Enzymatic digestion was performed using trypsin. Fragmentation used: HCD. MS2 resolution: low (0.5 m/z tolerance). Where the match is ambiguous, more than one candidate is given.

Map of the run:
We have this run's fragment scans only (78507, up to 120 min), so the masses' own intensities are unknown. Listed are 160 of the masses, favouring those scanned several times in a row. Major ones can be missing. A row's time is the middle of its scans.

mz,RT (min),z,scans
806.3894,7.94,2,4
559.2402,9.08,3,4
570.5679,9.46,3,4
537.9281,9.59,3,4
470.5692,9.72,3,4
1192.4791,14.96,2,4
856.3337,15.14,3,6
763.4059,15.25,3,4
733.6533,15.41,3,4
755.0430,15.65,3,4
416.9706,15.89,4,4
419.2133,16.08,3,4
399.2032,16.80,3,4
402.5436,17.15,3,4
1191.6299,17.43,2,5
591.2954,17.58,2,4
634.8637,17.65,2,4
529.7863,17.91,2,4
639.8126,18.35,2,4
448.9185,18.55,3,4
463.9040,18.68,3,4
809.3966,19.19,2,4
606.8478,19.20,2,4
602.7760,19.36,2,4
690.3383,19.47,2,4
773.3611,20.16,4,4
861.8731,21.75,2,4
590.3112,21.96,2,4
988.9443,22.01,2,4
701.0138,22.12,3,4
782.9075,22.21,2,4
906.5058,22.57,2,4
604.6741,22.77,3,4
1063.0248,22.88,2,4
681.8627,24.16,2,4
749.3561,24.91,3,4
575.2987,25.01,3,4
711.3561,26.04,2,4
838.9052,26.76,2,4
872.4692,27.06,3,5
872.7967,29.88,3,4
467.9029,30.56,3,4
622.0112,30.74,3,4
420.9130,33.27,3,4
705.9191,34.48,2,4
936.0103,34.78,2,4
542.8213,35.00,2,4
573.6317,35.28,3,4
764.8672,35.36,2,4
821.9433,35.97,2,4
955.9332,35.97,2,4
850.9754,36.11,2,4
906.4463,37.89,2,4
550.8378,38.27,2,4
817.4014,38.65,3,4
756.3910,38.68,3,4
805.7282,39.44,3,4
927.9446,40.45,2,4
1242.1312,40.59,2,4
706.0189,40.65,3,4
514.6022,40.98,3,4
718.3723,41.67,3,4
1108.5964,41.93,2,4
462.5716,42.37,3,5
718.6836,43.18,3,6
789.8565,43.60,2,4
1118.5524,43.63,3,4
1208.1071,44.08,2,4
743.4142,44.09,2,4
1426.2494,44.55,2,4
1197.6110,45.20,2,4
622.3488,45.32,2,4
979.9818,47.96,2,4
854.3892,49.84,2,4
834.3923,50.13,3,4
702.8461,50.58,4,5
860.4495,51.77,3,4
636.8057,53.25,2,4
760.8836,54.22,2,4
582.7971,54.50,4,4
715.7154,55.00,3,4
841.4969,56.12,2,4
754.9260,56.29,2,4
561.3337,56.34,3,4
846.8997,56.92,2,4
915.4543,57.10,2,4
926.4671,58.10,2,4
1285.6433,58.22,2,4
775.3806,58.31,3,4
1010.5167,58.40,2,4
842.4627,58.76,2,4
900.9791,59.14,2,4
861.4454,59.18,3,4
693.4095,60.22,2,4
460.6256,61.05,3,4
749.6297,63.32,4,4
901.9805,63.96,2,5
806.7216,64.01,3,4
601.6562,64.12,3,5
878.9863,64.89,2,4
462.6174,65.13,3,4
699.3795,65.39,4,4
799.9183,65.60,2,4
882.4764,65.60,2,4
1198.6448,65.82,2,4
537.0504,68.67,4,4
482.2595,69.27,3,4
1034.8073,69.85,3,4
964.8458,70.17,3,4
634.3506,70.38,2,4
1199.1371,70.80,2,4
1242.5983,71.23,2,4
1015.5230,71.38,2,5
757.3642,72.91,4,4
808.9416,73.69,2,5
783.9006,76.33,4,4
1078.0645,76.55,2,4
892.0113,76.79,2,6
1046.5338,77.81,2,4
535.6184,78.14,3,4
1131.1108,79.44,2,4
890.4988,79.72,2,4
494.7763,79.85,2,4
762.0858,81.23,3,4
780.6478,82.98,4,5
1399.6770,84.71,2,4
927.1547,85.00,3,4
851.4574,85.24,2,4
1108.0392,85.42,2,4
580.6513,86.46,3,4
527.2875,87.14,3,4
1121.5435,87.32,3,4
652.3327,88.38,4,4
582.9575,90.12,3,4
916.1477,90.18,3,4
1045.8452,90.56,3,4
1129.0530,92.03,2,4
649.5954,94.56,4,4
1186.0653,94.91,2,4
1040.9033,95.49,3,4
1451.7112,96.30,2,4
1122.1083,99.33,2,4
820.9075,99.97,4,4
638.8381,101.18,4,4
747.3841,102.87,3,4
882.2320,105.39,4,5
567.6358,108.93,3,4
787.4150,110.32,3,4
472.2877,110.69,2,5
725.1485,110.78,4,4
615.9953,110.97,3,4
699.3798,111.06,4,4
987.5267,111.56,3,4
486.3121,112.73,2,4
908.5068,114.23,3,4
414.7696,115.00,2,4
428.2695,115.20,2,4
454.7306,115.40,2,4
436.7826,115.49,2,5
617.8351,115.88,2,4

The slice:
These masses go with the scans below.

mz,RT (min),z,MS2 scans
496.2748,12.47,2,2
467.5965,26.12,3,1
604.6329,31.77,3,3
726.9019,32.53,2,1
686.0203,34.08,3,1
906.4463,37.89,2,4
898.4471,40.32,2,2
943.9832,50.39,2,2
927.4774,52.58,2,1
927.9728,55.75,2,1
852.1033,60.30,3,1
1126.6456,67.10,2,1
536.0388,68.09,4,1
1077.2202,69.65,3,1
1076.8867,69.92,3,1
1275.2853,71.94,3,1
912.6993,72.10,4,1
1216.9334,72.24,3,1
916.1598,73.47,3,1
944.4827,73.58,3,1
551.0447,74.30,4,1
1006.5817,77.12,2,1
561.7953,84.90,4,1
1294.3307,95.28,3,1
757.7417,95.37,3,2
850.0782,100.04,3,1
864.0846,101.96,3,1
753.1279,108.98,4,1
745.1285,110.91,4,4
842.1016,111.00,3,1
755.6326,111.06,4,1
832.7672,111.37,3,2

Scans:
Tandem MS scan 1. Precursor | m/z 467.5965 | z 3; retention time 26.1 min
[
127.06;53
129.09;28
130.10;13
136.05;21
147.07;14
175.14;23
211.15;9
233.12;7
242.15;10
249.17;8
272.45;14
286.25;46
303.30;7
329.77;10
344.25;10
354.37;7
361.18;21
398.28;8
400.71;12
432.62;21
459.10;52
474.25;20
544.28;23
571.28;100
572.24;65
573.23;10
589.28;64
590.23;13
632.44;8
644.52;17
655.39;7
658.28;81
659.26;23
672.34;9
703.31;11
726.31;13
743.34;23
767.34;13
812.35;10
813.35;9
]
Labelled peaks: 175.14 y1; 211.15 b2-NH3; 286.25 y4²⁺; 329.77 y5²⁺; 361.18 y2; 459.10 b5; 474.25 y3; 544.28 y9²⁺ or a6; 571.28 y4; 658.28 y5; 659.26 y5 iso1; 726.31 b7-NH3; 743.34 b7; 812.35 b8-H2O or y6-NH3
Peptide: ARSGSIK(carb)SPIWR
Estimated probability: 90%

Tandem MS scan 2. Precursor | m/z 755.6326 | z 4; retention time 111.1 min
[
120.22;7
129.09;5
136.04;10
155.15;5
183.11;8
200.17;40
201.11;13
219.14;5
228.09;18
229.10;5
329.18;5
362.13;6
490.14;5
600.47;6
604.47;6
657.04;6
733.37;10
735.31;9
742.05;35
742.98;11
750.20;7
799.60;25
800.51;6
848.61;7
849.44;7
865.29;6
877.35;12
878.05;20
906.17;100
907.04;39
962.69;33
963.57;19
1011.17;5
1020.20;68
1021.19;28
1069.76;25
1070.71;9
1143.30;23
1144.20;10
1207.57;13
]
Labelled peaks: 120.22 F immonium; 136.04 Y immonium; 200.17 a2; 228.09 b2; 329.18 b3; 600.47 y9²⁺; 604.47 y16³⁺; 657.04 y10²⁺; 733.37 y5; 735.31 b7; 742.05 y12²⁺; 799.60 y13²⁺; 865.29 b8-NH3; 877.35 y15²⁺; 906.17 y16²⁺; 962.69 y17²⁺; 1011.17 y18-H2O²⁺; 1020.20 y18²⁺; 1069.76 y19²⁺; 1143.30 y20²⁺; 1207.57 y22²⁺
Peptide: NLTDYGAFVDLGGVDGLLHITDMAWK(ac)R
Estimated probability: 65%
Next best: anything else (prob. 35%)

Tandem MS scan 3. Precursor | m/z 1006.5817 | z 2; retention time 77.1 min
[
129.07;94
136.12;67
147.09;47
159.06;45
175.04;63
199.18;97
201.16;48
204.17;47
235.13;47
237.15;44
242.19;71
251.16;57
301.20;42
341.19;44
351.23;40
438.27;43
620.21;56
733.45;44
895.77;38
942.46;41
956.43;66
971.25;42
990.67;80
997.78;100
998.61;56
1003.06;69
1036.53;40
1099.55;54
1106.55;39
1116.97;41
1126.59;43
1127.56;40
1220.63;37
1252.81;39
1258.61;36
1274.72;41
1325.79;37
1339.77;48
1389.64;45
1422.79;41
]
Labelled peaks: 129.07 a1 or y1-H2O; 147.09 y1; 204.17 y2; 237.15 b2-NH3; 351.23 y3; 438.27 y4; 997.78 prec-H2O²⁺; 1036.53 y10; 1220.63 y12
Peptide: RPKEPAILAEISGIVSFGK
Estimated probability: 90%

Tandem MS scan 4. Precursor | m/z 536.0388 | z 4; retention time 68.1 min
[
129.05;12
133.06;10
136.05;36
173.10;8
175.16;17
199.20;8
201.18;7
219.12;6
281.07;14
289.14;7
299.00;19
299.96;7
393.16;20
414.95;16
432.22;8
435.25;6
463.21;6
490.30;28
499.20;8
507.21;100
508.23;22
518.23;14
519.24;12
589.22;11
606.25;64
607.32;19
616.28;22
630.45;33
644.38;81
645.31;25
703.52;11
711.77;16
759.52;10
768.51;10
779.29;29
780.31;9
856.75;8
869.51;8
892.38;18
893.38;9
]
Labelled peaks: 136.05 Y immonium; 175.16 y1; 289.14 y2-NH3; 393.16 y3; 432.22 b3; 435.25 b7²⁺; 507.21 y4; 508.23 y4 iso1; 589.22 y5-NH3; 606.25 y5; 607.32 y5 iso1; 630.45 b10²⁺; 644.38 b5; 645.31 b5 iso1; 711.77 b11²⁺; 759.52 b12-H2O²⁺; 768.51 b12²⁺; 869.51 b7
Peptide: QFRLVPKQFDYLVNSMR
Estimated probability: 99%

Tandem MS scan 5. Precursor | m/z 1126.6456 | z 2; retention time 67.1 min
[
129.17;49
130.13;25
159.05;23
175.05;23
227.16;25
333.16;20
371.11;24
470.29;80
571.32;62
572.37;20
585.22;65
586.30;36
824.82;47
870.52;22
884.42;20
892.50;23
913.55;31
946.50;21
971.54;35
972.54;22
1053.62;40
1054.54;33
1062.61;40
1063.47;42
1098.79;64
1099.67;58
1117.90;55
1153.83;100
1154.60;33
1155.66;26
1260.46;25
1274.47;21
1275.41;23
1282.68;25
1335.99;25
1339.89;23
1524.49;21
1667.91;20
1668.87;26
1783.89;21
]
Labelled peaks: 129.17 y1-H2O; 470.29 b4; 571.32 y5; 572.37 y5 iso1; 585.22 b5; 884.42 y8; 913.55 b9; 946.50 b19²⁺; 971.54 y9; 972.54 y9 iso1; 1053.62 b21²⁺ or y21-H2O²⁺; 1062.61 y21²⁺; 1117.90 prec-H2O²⁺; 1155.66 y11; 1339.89 y13; 1667.91 y17; 1668.87 y17 iso1
Peptide: KLLDN(deam)AAADLAAISGQKPLITK
Estimated probability: 90%

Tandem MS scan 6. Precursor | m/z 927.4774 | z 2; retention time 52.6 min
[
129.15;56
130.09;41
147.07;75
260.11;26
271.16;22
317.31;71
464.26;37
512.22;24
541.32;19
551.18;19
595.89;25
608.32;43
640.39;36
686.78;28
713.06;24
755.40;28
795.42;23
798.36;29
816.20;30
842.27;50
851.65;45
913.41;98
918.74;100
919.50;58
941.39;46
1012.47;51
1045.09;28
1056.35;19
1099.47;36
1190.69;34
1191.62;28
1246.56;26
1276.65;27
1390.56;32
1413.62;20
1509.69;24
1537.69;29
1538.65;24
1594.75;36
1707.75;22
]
Labelled peaks: 129.15 y1-H2O; 147.07 y1; 260.11 y2; 271.16 b2; 317.31 y3; 464.26 y4; 512.22 b5; 541.32 b11-H2O²⁺; 551.18 y5; 608.32 y6; 640.39 b6; 686.78 b14-H2O²⁺; 755.40 y7; 798.36 b8; 842.27 y8; 913.41 b9; 918.74 prec-H2O²⁺; 941.39 y9; 1012.47 b10; 1056.35 y10; 1099.47 b11; 1246.56 b12; 1390.56 b14; 1413.62 y14; 1509.69 y15-NH3 or a15; 1537.69 b15; 1538.65 b15 iso1; 1594.75 b16; 1707.75 b17
Peptide: NRGLAQGTDVSFGSFGLK
Estimated probability: 99%

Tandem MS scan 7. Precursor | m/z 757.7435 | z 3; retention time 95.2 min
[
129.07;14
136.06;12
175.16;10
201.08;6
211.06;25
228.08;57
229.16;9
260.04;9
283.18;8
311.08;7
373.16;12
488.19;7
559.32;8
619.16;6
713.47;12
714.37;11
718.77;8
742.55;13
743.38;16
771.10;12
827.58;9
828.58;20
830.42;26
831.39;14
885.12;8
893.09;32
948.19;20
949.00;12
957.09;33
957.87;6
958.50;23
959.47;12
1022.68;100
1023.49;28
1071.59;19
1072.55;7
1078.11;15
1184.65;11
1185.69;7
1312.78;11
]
Labelled peaks: 175.16 y1; 211.06 b2-NH3; 228.08 b2; 373.16 y3; 488.19 y4; 559.32 y5; 713.47 y13²⁺; 743.38 y7; 771.10 y14²⁺; 828.58 y15²⁺; 830.42 y8; 831.39 y8 iso1; 893.09 y16²⁺; 948.19 y17-H2O²⁺; 957.09 y17²⁺; 958.50 y9; 959.47 y9 iso1; 1022.68 y18²⁺; 1071.59 y10; 1072.55 y10 iso1; 1184.65 y11; 1185.69 y11 iso1; 1312.78 y12
Peptide: VQMQEDDIQLLKSALADVVR
Estimated probability: 90%

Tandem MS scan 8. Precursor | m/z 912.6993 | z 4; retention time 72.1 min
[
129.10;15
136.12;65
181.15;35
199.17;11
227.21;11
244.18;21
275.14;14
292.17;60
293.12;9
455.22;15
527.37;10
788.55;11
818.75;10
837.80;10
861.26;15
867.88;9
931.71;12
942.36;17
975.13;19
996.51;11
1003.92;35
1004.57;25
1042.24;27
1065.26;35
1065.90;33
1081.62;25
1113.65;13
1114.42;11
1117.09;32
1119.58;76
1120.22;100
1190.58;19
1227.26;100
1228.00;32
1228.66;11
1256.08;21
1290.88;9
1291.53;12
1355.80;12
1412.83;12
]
Labelled peaks: 129.10 y1-H2O; 136.12 Y immonium; 227.21 y2-NH3; 244.18 y2; 275.14 b2-NH3; 292.17 b2; 455.22 b3; 527.37 y4; 788.55 y13²⁺; 818.75 y21³⁺; 861.26 y22³⁺; 931.71 y16²⁺; 975.13 y25³⁺ or b25³⁺; 1003.92 y26³⁺; 1065.26 y28³⁺; 1119.58 y29³⁺; 1227.26 y21²⁺; 1291.53 y22²⁺; 1355.80 y23²⁺
Peptide: YQYALSVLEKPMDFTGNDTYNLDRSKAPWPK
Estimated probability: 90%

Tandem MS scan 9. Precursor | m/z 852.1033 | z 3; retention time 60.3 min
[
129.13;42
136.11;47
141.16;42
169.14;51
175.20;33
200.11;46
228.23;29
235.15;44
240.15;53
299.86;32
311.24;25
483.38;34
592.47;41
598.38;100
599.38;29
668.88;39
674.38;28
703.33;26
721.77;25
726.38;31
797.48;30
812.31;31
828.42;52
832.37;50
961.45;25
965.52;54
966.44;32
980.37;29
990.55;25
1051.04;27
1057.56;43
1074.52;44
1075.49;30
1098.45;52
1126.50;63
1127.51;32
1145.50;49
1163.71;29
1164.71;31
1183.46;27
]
Labelled peaks: 175.20 y1; 592.47 b11²⁺; 674.38 b19-H2O³⁺ or b19-NH3³⁺; 703.33 y6; 832.37 y7; 1074.52 y9; 1075.49 y9 iso1; 1145.50 y10; 1183.46 b11
Peptide: ISDAAQAHFAK(carb)LLANQEEGTQIR
Estimated probability: 20%
Next best: (carb)-ISDAAQAHFAKLLANQEEGTQIR (prob. 10%); anything else (prob. 70%)

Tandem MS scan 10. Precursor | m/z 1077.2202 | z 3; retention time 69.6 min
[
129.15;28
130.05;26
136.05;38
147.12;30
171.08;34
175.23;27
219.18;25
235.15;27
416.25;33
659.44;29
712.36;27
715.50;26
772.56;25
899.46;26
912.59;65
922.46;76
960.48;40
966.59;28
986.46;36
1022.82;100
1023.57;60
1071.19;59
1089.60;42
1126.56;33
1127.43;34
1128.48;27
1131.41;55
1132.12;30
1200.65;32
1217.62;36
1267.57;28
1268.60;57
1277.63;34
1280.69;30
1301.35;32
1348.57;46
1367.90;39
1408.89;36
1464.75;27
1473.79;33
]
Labelled peaks: 129.15 y1-H2O; 147.12 y1; 171.08 b2; 416.25 y4; 715.50 b13²⁺; 772.56 y7; 960.48 y9; 1089.60 y10; 1217.62 y11; 1408.89 y25²⁺
Peptide: AVIESENSAERDQLLENLQEGMEVKGIVK at M+1
Estimated probability: 80%
Next best: anything else (prob. 20%)

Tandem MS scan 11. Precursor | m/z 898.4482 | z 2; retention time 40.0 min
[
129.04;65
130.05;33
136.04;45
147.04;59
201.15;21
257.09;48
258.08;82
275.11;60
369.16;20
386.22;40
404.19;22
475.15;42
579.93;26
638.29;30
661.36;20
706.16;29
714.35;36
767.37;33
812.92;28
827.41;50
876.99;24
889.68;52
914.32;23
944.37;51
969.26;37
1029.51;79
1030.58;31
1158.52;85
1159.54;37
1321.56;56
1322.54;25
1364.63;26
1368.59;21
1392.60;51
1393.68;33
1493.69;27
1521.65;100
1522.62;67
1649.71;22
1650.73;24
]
Labelled peaks: 129.04 y1-H2O; 136.04 Y immonium; 147.04 y1; 257.09 y2-H2O; 258.08 y2-NH3; 275.11 y2; 404.19 y3; 475.15 y4; 579.93 b10²⁺; 638.29 y5; 661.36 b11²⁺; 714.35 b6; 767.37 y6; 827.41 b7; 889.68 prec-H2O²⁺; 914.32 b8; 969.26 y8; 1029.51 b9; 1030.58 b9 iso1; 1158.52 b10; 1159.54 b10 iso1; 1321.56 b11; 1322.54 b11 iso1; 1364.63 a12; 1392.60 b12; 1393.68 b12 iso1; 1493.69 a13; 1521.65 b13; 1522.62 b13 iso1; 1649.71 b14; 1650.73 b14 iso1
Peptide: AMRELLLSDEYAEQK
Estimated probability: 99%

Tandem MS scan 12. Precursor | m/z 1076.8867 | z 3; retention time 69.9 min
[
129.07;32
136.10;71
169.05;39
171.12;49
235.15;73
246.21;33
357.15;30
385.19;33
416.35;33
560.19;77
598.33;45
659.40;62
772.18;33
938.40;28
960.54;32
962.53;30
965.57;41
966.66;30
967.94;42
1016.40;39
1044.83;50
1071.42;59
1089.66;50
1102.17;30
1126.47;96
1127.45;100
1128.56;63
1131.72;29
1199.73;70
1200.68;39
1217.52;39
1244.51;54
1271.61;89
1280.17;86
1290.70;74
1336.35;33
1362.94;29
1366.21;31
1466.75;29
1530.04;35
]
Labelled peaks: 129.07 y1-H2O; 171.12 b2; 246.21 y2; 416.35 y4; 772.18 b14²⁺; 938.40 b25³⁺; 960.54 y9; 1089.66 y10; 1217.52 y11; 1530.04 y27²⁺
Peptide: AVIESENSAERDQLLENLQEGMEVKGIVK
Estimated probability: 90%

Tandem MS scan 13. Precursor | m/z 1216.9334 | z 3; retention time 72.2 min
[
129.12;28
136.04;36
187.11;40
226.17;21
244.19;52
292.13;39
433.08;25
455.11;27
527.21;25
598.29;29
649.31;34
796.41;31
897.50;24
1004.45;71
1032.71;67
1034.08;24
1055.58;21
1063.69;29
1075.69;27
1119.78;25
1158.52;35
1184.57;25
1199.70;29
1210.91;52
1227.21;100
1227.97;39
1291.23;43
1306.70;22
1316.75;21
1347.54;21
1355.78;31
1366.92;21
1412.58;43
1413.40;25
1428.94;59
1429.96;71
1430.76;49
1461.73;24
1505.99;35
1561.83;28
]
Labelled peaks: 129.12 y1-H2O; 136.04 Y immonium; 226.17 y2-H2O; 244.19 y2; 292.13 b2; 455.11 b3; 527.21 y4; 598.29 y5; 1055.58 y18²⁺; 1119.78 y29³⁺; 1210.91 prec-H2O³⁺; 1227.21 y21²⁺; 1291.23 y22²⁺; 1355.78 y23²⁺; 1412.58 y24²⁺; 1461.73 y25²⁺ or b25²⁺
Peptide: YQYALSVLEKPMDFTGNDTYNLDRSKAPWPK at M+1
Estimated probability: 90%

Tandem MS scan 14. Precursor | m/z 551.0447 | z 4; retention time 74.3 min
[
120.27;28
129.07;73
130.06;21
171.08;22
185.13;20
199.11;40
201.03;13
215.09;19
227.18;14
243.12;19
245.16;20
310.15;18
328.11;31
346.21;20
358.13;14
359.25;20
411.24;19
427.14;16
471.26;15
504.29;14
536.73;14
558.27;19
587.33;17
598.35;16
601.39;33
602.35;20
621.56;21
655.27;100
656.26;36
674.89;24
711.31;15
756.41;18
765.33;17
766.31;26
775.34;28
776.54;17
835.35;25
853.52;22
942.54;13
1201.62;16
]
Labelled peaks: 129.07 y1-H2O; 243.12 b2-NH3; 245.16 b4²⁺; 310.15 y2; 328.11 y5²⁺; 359.25 b6²⁺; 411.24 y3; 427.14 y7²⁺; 471.26 b4-H2O; 536.73 b9²⁺; 558.27 y4; 601.39 b10²⁺; 655.27 y5; 656.26 y5 iso1; 674.89 b11²⁺; 756.41 y6; 835.35 y7-H2O; 853.52 y7; 942.54 b8-NH3; 1201.62 b10
Peptide: MKTKLN(deam)ELLEFPTPFTYK
Estimated probability: 95%

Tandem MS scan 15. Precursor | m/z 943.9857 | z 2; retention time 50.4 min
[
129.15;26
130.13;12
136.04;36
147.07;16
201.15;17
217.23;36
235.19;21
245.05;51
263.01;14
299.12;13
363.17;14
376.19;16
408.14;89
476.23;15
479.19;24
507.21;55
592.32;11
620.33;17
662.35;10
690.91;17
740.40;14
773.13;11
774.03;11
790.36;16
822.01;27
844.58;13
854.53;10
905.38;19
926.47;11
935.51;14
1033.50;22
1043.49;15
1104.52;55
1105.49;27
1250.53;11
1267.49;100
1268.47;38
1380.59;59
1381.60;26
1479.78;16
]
Labelled peaks: 136.04 Y immonium; 147.07 y1; 217.23 a2; 245.05 b2; 408.14 b3; 476.23 y4; 479.19 a4; 507.21 b4; 592.32 a5; 620.33 b5; 662.35 y6; 690.91 y12²⁺; 740.40 y13²⁺; 790.36 y7; 822.01 y14²⁺; 854.53 b7; 905.38 y8; 1033.50 y9; 1104.52 y10; 1105.49 y10 iso1; 1250.53 y11-NH3; 1267.49 y11; 1268.47 y11 iso1; 1380.59 y12; 1381.60 y12 iso1; 1479.78 y13
Peptide: MLYVIYAQDKADSLEK
Estimated probability: 99%

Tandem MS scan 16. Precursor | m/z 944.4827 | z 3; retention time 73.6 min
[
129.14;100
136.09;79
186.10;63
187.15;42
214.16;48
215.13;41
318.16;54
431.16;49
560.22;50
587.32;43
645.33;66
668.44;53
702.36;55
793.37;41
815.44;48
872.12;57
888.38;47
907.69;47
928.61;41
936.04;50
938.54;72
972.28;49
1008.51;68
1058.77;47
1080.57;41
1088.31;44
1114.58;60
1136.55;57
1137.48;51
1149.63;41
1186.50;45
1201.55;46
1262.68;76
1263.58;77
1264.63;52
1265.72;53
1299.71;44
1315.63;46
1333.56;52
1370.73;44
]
Labelled peaks: 129.14 a1 or y1-H2O; 136.09 Y immonium; 186.10 y2-H2O; 318.16 y3; 431.16 y4; 587.32 y6; 668.44 b11²⁺; 793.37 b6; 872.12 b14²⁺; 888.38 y9; 907.69 b15²⁺; 972.28 b16²⁺; 1136.55 b9; 1137.48 b9 iso1
Peptide: RHEAWITLEKAYEDAETVTGVINGK at M+1
Estimated probability: 40%
Next best: anything else (prob. 60%)

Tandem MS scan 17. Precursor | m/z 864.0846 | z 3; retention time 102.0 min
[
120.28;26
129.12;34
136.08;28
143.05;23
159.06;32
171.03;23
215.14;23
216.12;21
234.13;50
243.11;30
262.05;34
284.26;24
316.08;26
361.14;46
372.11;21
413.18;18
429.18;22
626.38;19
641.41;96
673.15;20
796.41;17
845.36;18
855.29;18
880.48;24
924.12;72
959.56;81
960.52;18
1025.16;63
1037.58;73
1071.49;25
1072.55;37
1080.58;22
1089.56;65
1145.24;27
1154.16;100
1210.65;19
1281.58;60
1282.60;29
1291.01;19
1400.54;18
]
Labelled peaks: no assignments
Peptide: unknown

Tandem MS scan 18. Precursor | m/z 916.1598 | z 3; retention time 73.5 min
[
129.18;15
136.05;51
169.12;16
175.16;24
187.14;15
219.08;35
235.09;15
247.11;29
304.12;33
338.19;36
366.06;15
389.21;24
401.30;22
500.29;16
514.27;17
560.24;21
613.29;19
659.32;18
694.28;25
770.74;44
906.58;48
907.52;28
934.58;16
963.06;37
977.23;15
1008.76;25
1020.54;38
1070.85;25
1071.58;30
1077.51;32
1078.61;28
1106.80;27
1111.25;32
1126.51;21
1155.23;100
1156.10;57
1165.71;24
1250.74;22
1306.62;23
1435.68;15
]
Labelled peaks: 175.16 y1; 219.08 a2; 247.11 b2; 304.12 b3; 389.21 a4; 401.30 y3; 500.29 y4; 514.27 b5-NH3; 659.32 b6; 694.28 y6; 906.58 y8; 907.52 y8 iso1; 1020.54 y9; 1077.51 y10; 1165.71 y22²⁺; 1250.74 y24²⁺; 1306.62 y12; 1435.68 y13
Peptide: FVGINQAGQVALLQ(deam)TQGNPDGHVILR
Estimated probability: 70%
Next best: FVGINQAGQ(deam)VALLQTQGNPDGHVILR (prob. 10%); FVGINQAGQVALLQTQ(deam)GNPDGHVILR (prob. 5%); FVGINQAGQVALLQTQGN(deam)PDGHVILR (prob. 5%)

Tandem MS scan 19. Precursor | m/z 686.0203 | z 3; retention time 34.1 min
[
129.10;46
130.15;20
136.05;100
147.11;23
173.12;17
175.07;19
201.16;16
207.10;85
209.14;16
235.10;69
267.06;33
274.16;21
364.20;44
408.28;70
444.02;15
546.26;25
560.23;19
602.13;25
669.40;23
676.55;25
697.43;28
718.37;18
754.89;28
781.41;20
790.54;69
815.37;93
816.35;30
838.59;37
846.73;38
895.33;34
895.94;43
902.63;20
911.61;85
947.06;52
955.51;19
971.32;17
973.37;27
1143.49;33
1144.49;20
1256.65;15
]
Labelled peaks: 129.10 y1-H2O; 136.05 Y immonium; 147.11 y1; 201.16 y2-NH3; 207.10 a2; 235.10 b2; 364.20 b3; 408.28 y8²⁺; 444.02 y9²⁺; 546.26 y5; 602.13 y18-H2O³⁺; 697.43 y14²⁺; 718.37 y7; 754.89 y15²⁺; 781.41 y16-H2O²⁺; 790.54 y16²⁺; 815.37 y8; 816.35 y8 iso1; 846.73 y17²⁺; 895.33 b8-H2O; 902.63 y18-H2O²⁺; 911.61 y18²⁺; 947.06 y19²⁺; 955.51 b19²⁺; 973.37 y10; 1143.49 y12; 1144.49 y12 iso1; 1256.65 y13
Peptide: YAEIADHLGLSAPGDRTAAK
Estimated probability: 99%

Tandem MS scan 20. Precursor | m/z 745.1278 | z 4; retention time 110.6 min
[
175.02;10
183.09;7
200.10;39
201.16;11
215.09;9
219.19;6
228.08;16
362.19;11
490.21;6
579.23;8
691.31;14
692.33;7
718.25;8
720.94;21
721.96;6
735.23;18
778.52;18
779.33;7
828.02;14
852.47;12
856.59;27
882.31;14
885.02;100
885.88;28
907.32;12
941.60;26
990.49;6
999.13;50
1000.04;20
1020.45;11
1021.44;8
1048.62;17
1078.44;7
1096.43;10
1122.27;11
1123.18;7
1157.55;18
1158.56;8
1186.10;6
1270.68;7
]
Labelled peaks: 175.02 y1; 200.10 a2; 228.08 b2; 579.23 a5 or y9²⁺; 691.31 y5; 718.25 b7-NH3; 720.94 y12²⁺; 735.23 b7; 778.52 y13²⁺; 828.02 y14²⁺; 856.59 y15²⁺; 882.31 b8; 885.02 y16²⁺; 907.32 y7; 941.60 y17²⁺; 999.13 y18²⁺; 1020.45 y8; 1021.44 y8 iso1; 1048.62 y19²⁺; 1078.44 b10-H2O; 1096.43 b10; 1122.27 y20²⁺; 1157.55 y9; 1158.56 y9 iso1; 1186.10 y22²⁺; 1270.68 y10
Peptide: NLTDYGAFVDLGGVDGLLHITDMAWKR
Estimated probability: 99%

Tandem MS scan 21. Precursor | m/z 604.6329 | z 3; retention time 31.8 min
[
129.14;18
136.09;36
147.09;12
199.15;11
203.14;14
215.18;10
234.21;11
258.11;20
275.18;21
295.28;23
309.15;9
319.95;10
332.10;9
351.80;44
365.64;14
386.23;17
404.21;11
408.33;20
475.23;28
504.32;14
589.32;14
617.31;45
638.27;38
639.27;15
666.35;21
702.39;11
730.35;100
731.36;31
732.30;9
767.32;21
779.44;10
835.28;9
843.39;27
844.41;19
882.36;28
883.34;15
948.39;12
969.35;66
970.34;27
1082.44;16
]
Compared with scan 11, the neutral mass is about 16.00 Da heavier. Shared peaks include scan 11's y1, y2, y3, y4, y5, y6 and y8. Shifted by that mass: scan 11's b6 to 730.35, b7 to 843.39.
Labelled peaks: 136.09 Y immonium; 147.09 y1; 258.11 y2-NH3; 275.18 y2; 309.15 b5²⁺; 365.64 b6²⁺; 386.23 y3-H2O; 404.21 y3; 475.23 y4; 504.32 b4; 589.32 a5 or y10-H2O²⁺; 617.31 b5; 638.27 y5; 639.27 y5 iso1; 702.39 a6; 730.35 b6; 731.36 b6 iso1; 767.32 y6; 843.39 b7; 882.36 y7; 883.34 y7 iso1; 969.35 y8; 970.34 y8 iso1; 1082.44 y9
Peptide: AM(ox)RELLLSDEYAEQK
Estimated probability: 99%

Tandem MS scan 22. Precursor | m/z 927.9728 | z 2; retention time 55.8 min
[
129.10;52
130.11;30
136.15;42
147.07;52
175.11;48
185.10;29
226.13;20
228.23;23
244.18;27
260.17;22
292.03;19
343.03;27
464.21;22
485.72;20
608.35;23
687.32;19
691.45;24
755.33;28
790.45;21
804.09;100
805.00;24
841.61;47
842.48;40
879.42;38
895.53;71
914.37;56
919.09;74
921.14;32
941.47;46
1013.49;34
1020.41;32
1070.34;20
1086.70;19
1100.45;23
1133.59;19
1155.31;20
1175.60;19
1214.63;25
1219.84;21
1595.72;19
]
Against scan 6, this peptide measures about 0.99 Da heavier. The peaks in common include that scan's y1, y2, y4, y6, y7 and y9.
Labelled peaks: 129.10 y1-H2O; 147.07 y1; 244.18 a2; 260.17 y2; 464.21 y4; 608.35 y6; 687.32 b14-H2O²⁺; 755.33 y7; 914.37 b9; 919.09 prec-H2O²⁺; 941.47 y9; 1013.49 b10; 1100.45 b11; 1214.63 y12; 1595.72 b16
Peptide: N(deam)RGLAQGTDVSFGSFGLK
Estimated probability: 60%
Next best: NRGLAQ(deam)GTDVSFGSFGLK (prob. 25%); anything else (prob. 15%)

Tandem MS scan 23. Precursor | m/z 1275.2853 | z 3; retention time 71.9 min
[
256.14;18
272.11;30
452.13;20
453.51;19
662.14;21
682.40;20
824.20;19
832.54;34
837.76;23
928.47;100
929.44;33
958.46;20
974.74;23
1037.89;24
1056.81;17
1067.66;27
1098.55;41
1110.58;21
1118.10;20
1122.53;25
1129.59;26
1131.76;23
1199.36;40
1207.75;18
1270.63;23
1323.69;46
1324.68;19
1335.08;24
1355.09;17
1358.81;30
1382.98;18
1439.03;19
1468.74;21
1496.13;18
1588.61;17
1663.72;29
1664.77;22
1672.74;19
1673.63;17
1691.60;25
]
Labelled peaks: 256.14 b3; 272.11 y2; 832.54 y16²⁺; 928.47 y8; 929.44 y8 iso1; 974.74 y19²⁺; 1098.55 y10; 1110.58 y22²⁺; 1129.59 b22²⁺; 1207.75 b24²⁺; 1323.69 y12; 1324.68 y12 iso1; 1355.09 b27-NH3²⁺ or b27-H2O²⁺; 1663.72 y16 or a16; 1691.60 b16
Peptide: ALASIYSPDHSSNNFSPSPSTPVGSPQGLPGTSQWPR
Estimated probability: 90%

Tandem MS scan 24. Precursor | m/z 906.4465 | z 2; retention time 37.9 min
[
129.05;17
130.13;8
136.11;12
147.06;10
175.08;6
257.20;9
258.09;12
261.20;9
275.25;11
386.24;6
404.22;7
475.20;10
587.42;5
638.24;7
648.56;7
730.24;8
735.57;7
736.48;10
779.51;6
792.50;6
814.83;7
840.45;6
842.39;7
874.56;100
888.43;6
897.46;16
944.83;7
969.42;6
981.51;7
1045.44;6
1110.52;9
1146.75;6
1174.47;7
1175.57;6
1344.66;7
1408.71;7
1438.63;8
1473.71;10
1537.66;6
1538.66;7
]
The same neutral mass as scan 21, in a different charge state, but 6 min later. Recurring here: scan 21's b6, y1, y2, y3, y4, y5 and y8.
Labelled peaks: 129.05 y1-H2O; 136.11 Y immonium; 147.06 y1; 257.20 y2-H2O; 258.09 y2-NH3; 275.25 y2; 386.24 y3-H2O; 404.22 y3; 475.20 y4; 638.24 y5; 730.24 b6; 897.46 prec-H2O²⁺; 969.42 y8; 1045.44 b9; 1174.47 b10; 1175.57 b10 iso1; 1408.71 b12; 1537.66 b13; 1538.66 b13 iso1
Peptide: AM(ox)RELLLSDEYAEQK
Estimated probability: 99%

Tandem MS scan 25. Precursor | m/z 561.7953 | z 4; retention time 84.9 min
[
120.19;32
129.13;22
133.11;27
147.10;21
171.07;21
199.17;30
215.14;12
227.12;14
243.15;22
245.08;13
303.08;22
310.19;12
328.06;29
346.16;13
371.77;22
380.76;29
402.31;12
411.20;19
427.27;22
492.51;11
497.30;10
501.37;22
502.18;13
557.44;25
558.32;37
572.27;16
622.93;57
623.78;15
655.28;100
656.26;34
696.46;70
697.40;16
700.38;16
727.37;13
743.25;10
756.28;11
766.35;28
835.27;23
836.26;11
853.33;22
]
Against scan 14, this peptide measures about 43.00 Da heavier. Recurring here: scan 14's y2, y3, y4, y5, y6, y7 and y7²⁺. Moved by the same mass, divided by the ion's charge: that scan's b6²⁺ to 380.76, b10²⁺ to 622.93, b11²⁺ to 696.46.
Labelled peaks: 120.19 F immonium; 129.13 y1-H2O; 147.10 y1; 310.19 y2; 380.76 b6²⁺; 411.20 y3; 427.27 y7²⁺; 558.32 y4; 622.93 b10²⁺; 655.28 y5; 656.26 y5 iso1; 696.46 b11²⁺; 756.28 y6; 853.33 y7
Peptide: (fo)-M(ox)KTKLNELLEFPTPFTYK
Estimated probability: 75%
Next best: M(ox)KT(fo)KLNELLEFPTPFTYK (prob. 10%); anything else (prob. 15%)

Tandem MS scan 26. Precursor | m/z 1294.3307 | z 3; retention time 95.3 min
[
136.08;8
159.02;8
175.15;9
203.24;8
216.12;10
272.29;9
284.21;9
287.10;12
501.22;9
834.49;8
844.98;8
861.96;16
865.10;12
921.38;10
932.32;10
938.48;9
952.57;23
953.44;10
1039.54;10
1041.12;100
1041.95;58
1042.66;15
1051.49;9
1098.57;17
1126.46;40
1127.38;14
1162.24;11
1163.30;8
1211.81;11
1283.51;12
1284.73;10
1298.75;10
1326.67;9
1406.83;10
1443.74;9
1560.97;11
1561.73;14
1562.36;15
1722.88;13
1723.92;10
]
Labelled peaks: 136.08 Y immonium; 159.02 y3²⁺; 175.15 b3²⁺; 501.22 y5; 861.96 y18²⁺; 921.38 b18²⁺; 952.57 y10; 953.44 y10 iso1; 1039.54 y11; 1126.46 y12; 1127.38 y12 iso1; 1283.51 b12; 1326.67 y14; 1722.88 y18; 1723.92 y18 iso1
Peptide: NAYATFGRDTSVGTLSQAGFLPGELSLSSPGPLSPSGIK at M+1
Estimated probability: 65%
Next best: N(deam)AYATFGRDTSVGTLSQAGFLPGELSLSSPGPLSPSGIK (prob. 20%)

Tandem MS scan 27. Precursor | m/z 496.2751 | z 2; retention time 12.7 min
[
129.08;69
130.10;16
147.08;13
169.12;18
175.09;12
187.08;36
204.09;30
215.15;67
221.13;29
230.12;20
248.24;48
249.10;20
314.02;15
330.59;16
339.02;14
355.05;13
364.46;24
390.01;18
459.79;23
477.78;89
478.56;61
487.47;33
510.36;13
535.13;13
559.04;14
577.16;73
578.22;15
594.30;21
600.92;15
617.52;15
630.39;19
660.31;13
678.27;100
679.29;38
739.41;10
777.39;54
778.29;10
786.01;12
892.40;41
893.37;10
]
Labelled peaks: 129.08 y1-H2O; 147.08 y1; 187.08 a2; 204.09 y2; 215.15 b2; 314.02 b3; 487.47 prec-H2O²⁺; 577.16 y6; 578.22 y6 iso1; 660.31 b7 or y7-H2O; 678.27 y7; 679.29 y7 iso1; 777.39 y8; 778.29 y8 iso1; 892.40 y9; 893.37 y9 iso1
Peptide: VDVTGTSKGK
Estimated probability: 99%

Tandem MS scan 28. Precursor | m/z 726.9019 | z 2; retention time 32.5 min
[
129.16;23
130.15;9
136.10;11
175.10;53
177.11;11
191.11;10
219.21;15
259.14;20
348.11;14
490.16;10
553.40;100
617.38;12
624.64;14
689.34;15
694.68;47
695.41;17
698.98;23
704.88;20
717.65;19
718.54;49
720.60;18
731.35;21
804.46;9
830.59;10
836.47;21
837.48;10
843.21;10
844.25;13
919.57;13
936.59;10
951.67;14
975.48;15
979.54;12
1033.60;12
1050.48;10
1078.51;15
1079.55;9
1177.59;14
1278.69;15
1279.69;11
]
Labelled peaks: 136.10 Y immonium; 175.10 y1; 191.11 a2; 219.21 b2; 259.14 y2-NH3; 348.11 b3; 553.40 y9²⁺; 617.38 b5; 836.47 y7; 837.48 y7 iso1; 975.48 y8-NH3; 979.54 b8; 1078.51 b9; 1079.55 b9 iso1; 1177.59 b10; 1278.69 b11; 1279.69 b11 iso1
Peptide: FAELRAQYVVTR
Estimated probability: 99%

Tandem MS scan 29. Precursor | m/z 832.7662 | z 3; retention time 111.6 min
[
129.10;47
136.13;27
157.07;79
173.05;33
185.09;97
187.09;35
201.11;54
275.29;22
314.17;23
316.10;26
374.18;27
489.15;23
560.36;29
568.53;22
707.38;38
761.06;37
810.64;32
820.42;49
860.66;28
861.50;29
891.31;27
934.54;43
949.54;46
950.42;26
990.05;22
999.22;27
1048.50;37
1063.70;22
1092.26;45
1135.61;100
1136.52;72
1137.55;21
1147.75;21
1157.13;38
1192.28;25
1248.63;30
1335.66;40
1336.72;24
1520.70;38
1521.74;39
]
Labelled peaks: 129.10 y1-H2O; 157.07 a2; 185.09 b2; 275.29 y2; 314.17 b3; 374.18 y3; 560.36 y5; 568.53 y10²⁺ or y16-H2O³⁺; 707.38 y6; 761.06 y14²⁺; 810.64 y15²⁺; 820.42 y7; 860.66 y16²⁺; 934.54 y17²⁺; 949.54 y8; 950.42 y8 iso1; 990.05 y18-H2O²⁺; 999.22 y18²⁺; 1048.50 y9; 1063.70 y19²⁺; 1092.26 y20²⁺; 1135.61 y10; 1136.52 y10 iso1; 1147.75 y21-H2O²⁺; 1192.28 y22²⁺; 1248.63 y11; 1335.66 y12; 1336.72 y12 iso1; 1520.70 y14; 1521.74 y14 iso1
Peptide: LAEGEEFTVGQSISVELFADVKK
Estimated probability: 99%

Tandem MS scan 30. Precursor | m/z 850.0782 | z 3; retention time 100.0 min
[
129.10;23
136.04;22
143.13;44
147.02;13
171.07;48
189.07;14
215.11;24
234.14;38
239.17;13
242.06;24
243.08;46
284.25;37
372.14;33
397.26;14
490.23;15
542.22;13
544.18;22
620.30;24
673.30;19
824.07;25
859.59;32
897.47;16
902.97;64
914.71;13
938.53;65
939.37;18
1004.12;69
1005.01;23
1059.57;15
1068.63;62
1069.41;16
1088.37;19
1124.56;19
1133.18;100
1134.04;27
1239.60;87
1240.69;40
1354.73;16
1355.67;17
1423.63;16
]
Labelled peaks: 129.10 y1-H2O; 136.04 Y immonium; 143.13 a2; 147.02 y1; 171.07 b2; 234.14 y2; 284.25 b3; 397.26 y3; 542.22 b5; 544.18 y4; 673.30 y5 or b6; 824.07 y13²⁺; 859.59 y14²⁺; 902.97 y15²⁺; 938.53 y16²⁺ or b17²⁺; 1004.12 y17²⁺; 1059.57 y18-H2O²⁺; 1068.63 y18²⁺; 1133.18 y19²⁺; 1239.60 y10; 1240.69 y10 iso1; 1354.73 y11; 1355.67 y11 iso1
Peptide: GLIEEMASAYEDPKEVIEFYSK
Estimated probability: 99%

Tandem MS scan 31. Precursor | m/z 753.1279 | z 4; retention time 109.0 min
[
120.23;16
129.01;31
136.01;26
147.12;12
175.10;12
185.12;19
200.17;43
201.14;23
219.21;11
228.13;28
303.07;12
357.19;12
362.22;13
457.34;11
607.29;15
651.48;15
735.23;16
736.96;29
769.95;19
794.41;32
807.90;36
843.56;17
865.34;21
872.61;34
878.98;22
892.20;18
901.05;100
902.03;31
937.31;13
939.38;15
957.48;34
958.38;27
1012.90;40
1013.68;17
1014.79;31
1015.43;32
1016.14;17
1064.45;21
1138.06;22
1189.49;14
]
Labelled peaks: 120.23 F immonium; 136.01 Y immonium; 175.10 y1; 200.17 a2; 228.13 b2; 303.07 y2; 362.22 y5²⁺; 607.29 b5; 735.23 b7; 736.96 y12²⁺; 794.41 y13²⁺; 865.34 b8-NH3; 872.61 y15²⁺; 901.05 y16²⁺; 939.38 y7; 957.48 y17²⁺; 1015.43 y18²⁺; 1064.45 y19²⁺; 1138.06 y20²⁺; 1189.49 y9
Peptide: NLTDYGAFVDLGGVDGLLHITDMAW(diox)KR
Estimated probability: 50%
Next best: NLTDYGAFVDLGGVDGLLHITDM(diox)AWKR (prob. 40%)

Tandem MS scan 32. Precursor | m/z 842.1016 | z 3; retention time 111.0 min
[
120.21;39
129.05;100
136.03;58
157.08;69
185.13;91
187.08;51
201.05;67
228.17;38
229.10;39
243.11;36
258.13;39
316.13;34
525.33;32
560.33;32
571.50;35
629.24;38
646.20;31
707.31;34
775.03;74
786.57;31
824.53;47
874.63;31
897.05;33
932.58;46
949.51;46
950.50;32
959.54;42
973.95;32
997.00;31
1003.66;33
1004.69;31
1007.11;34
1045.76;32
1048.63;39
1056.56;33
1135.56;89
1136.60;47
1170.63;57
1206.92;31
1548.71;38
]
Labelled peaks: 120.21 F immonium; 129.05 y1-H2O; 157.08 a2; 185.13 b2; 560.33 y5; 629.24 b6; 707.31 y6; 775.03 y14²⁺; 824.53 y15²⁺; 949.51 y8; 950.50 y8 iso1; 973.95 b18-H2O²⁺; 1048.63 y9; 1135.56 y10; 1136.60 y10 iso1; 1170.63 y21²⁺; 1548.71 y14
Peptide: LAEGEEFTVGQS(fo)ISVELFADVKK
Estimated probability: 35%
Next best: anything else (prob. 65%)

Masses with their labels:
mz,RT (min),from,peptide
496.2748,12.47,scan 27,VDVTGTSKGK
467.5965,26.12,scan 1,ARSGSIK(carb)SPIWR
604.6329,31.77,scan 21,AM(ox)RELLLSDEYAEQK
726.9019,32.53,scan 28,FAELRAQYVVTR
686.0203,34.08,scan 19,YAEIADHLGLSAPGDRTAAK
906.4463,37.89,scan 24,AM(ox)RELLLSDEYAEQK
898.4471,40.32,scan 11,AMRELLLSDEYAEQK
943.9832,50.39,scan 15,MLYVIYAQDKADSLEK
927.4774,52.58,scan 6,NRGLAQGTDVSFGSFGLK
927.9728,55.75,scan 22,N(deam)RGLAQGTDVSFGSFGLK (site uncertain)
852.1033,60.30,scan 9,ISDAAQAHFAK(carb)LLANQEEGTQIR (only a guess)
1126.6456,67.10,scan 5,KLLDN(deam)AAADLAAISGQKPLITK
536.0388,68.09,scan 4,QFRLVPKQFDYLVNSMR
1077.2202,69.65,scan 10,AVIESENSAERDQLLENLQEGMEVKGIVK at M+1 (uncertain)
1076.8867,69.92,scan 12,AVIESENSAERDQLLENLQEGMEVKGIVK
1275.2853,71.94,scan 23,ALASIYSPDHSSNNFSPSPSTPVGSPQGLPGTSQWPR
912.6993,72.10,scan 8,YQYALSVLEKPMDFTGNDTYNLDRSKAPWPK
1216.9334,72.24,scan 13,YQYALSVLEKPMDFTGNDTYNLDRSKAPWPK at M+1
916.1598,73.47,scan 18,FVGINQAGQVALLQ(deam)TQGNPDGHVILR (site uncertain)
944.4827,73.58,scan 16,RHEAWITLEKAYEDAETVTGVINGK at M+1 (only a guess)
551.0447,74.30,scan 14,MKTKLN(deam)ELLEFPTPFTYK
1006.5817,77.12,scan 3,RPKEPAILAEISGIVSFGK
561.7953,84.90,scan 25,(fo)-M(ox)KTKLNELLEFPTPFTYK (site uncertain)
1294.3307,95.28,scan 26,NAYATFGRDTSVGTLSQAGFLPGELSLSSPGPLSPSGIK at M+1 (uncertain)
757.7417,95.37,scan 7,VQMQEDDIQLLKSALADVVR
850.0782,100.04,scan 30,GLIEEMASAYEDPKEVIEFYSK
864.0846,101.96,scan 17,unlabelled
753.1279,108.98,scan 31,NLTDYGAFVDLGGVDGLLHITDMAW(diox)KR (site uncertain)
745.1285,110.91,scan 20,NLTDYGAFVDLGGVDGLLHITDMAWKR
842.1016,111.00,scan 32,LAEGEEFTVGQS(fo)ISVELFADVKK (only a guess)
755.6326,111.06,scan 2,NLTDYGAFVDLGGVDGLLHITDMAWK(ac)R (uncertain)
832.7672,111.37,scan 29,LAEGEEFTVGQSISVELFADVKK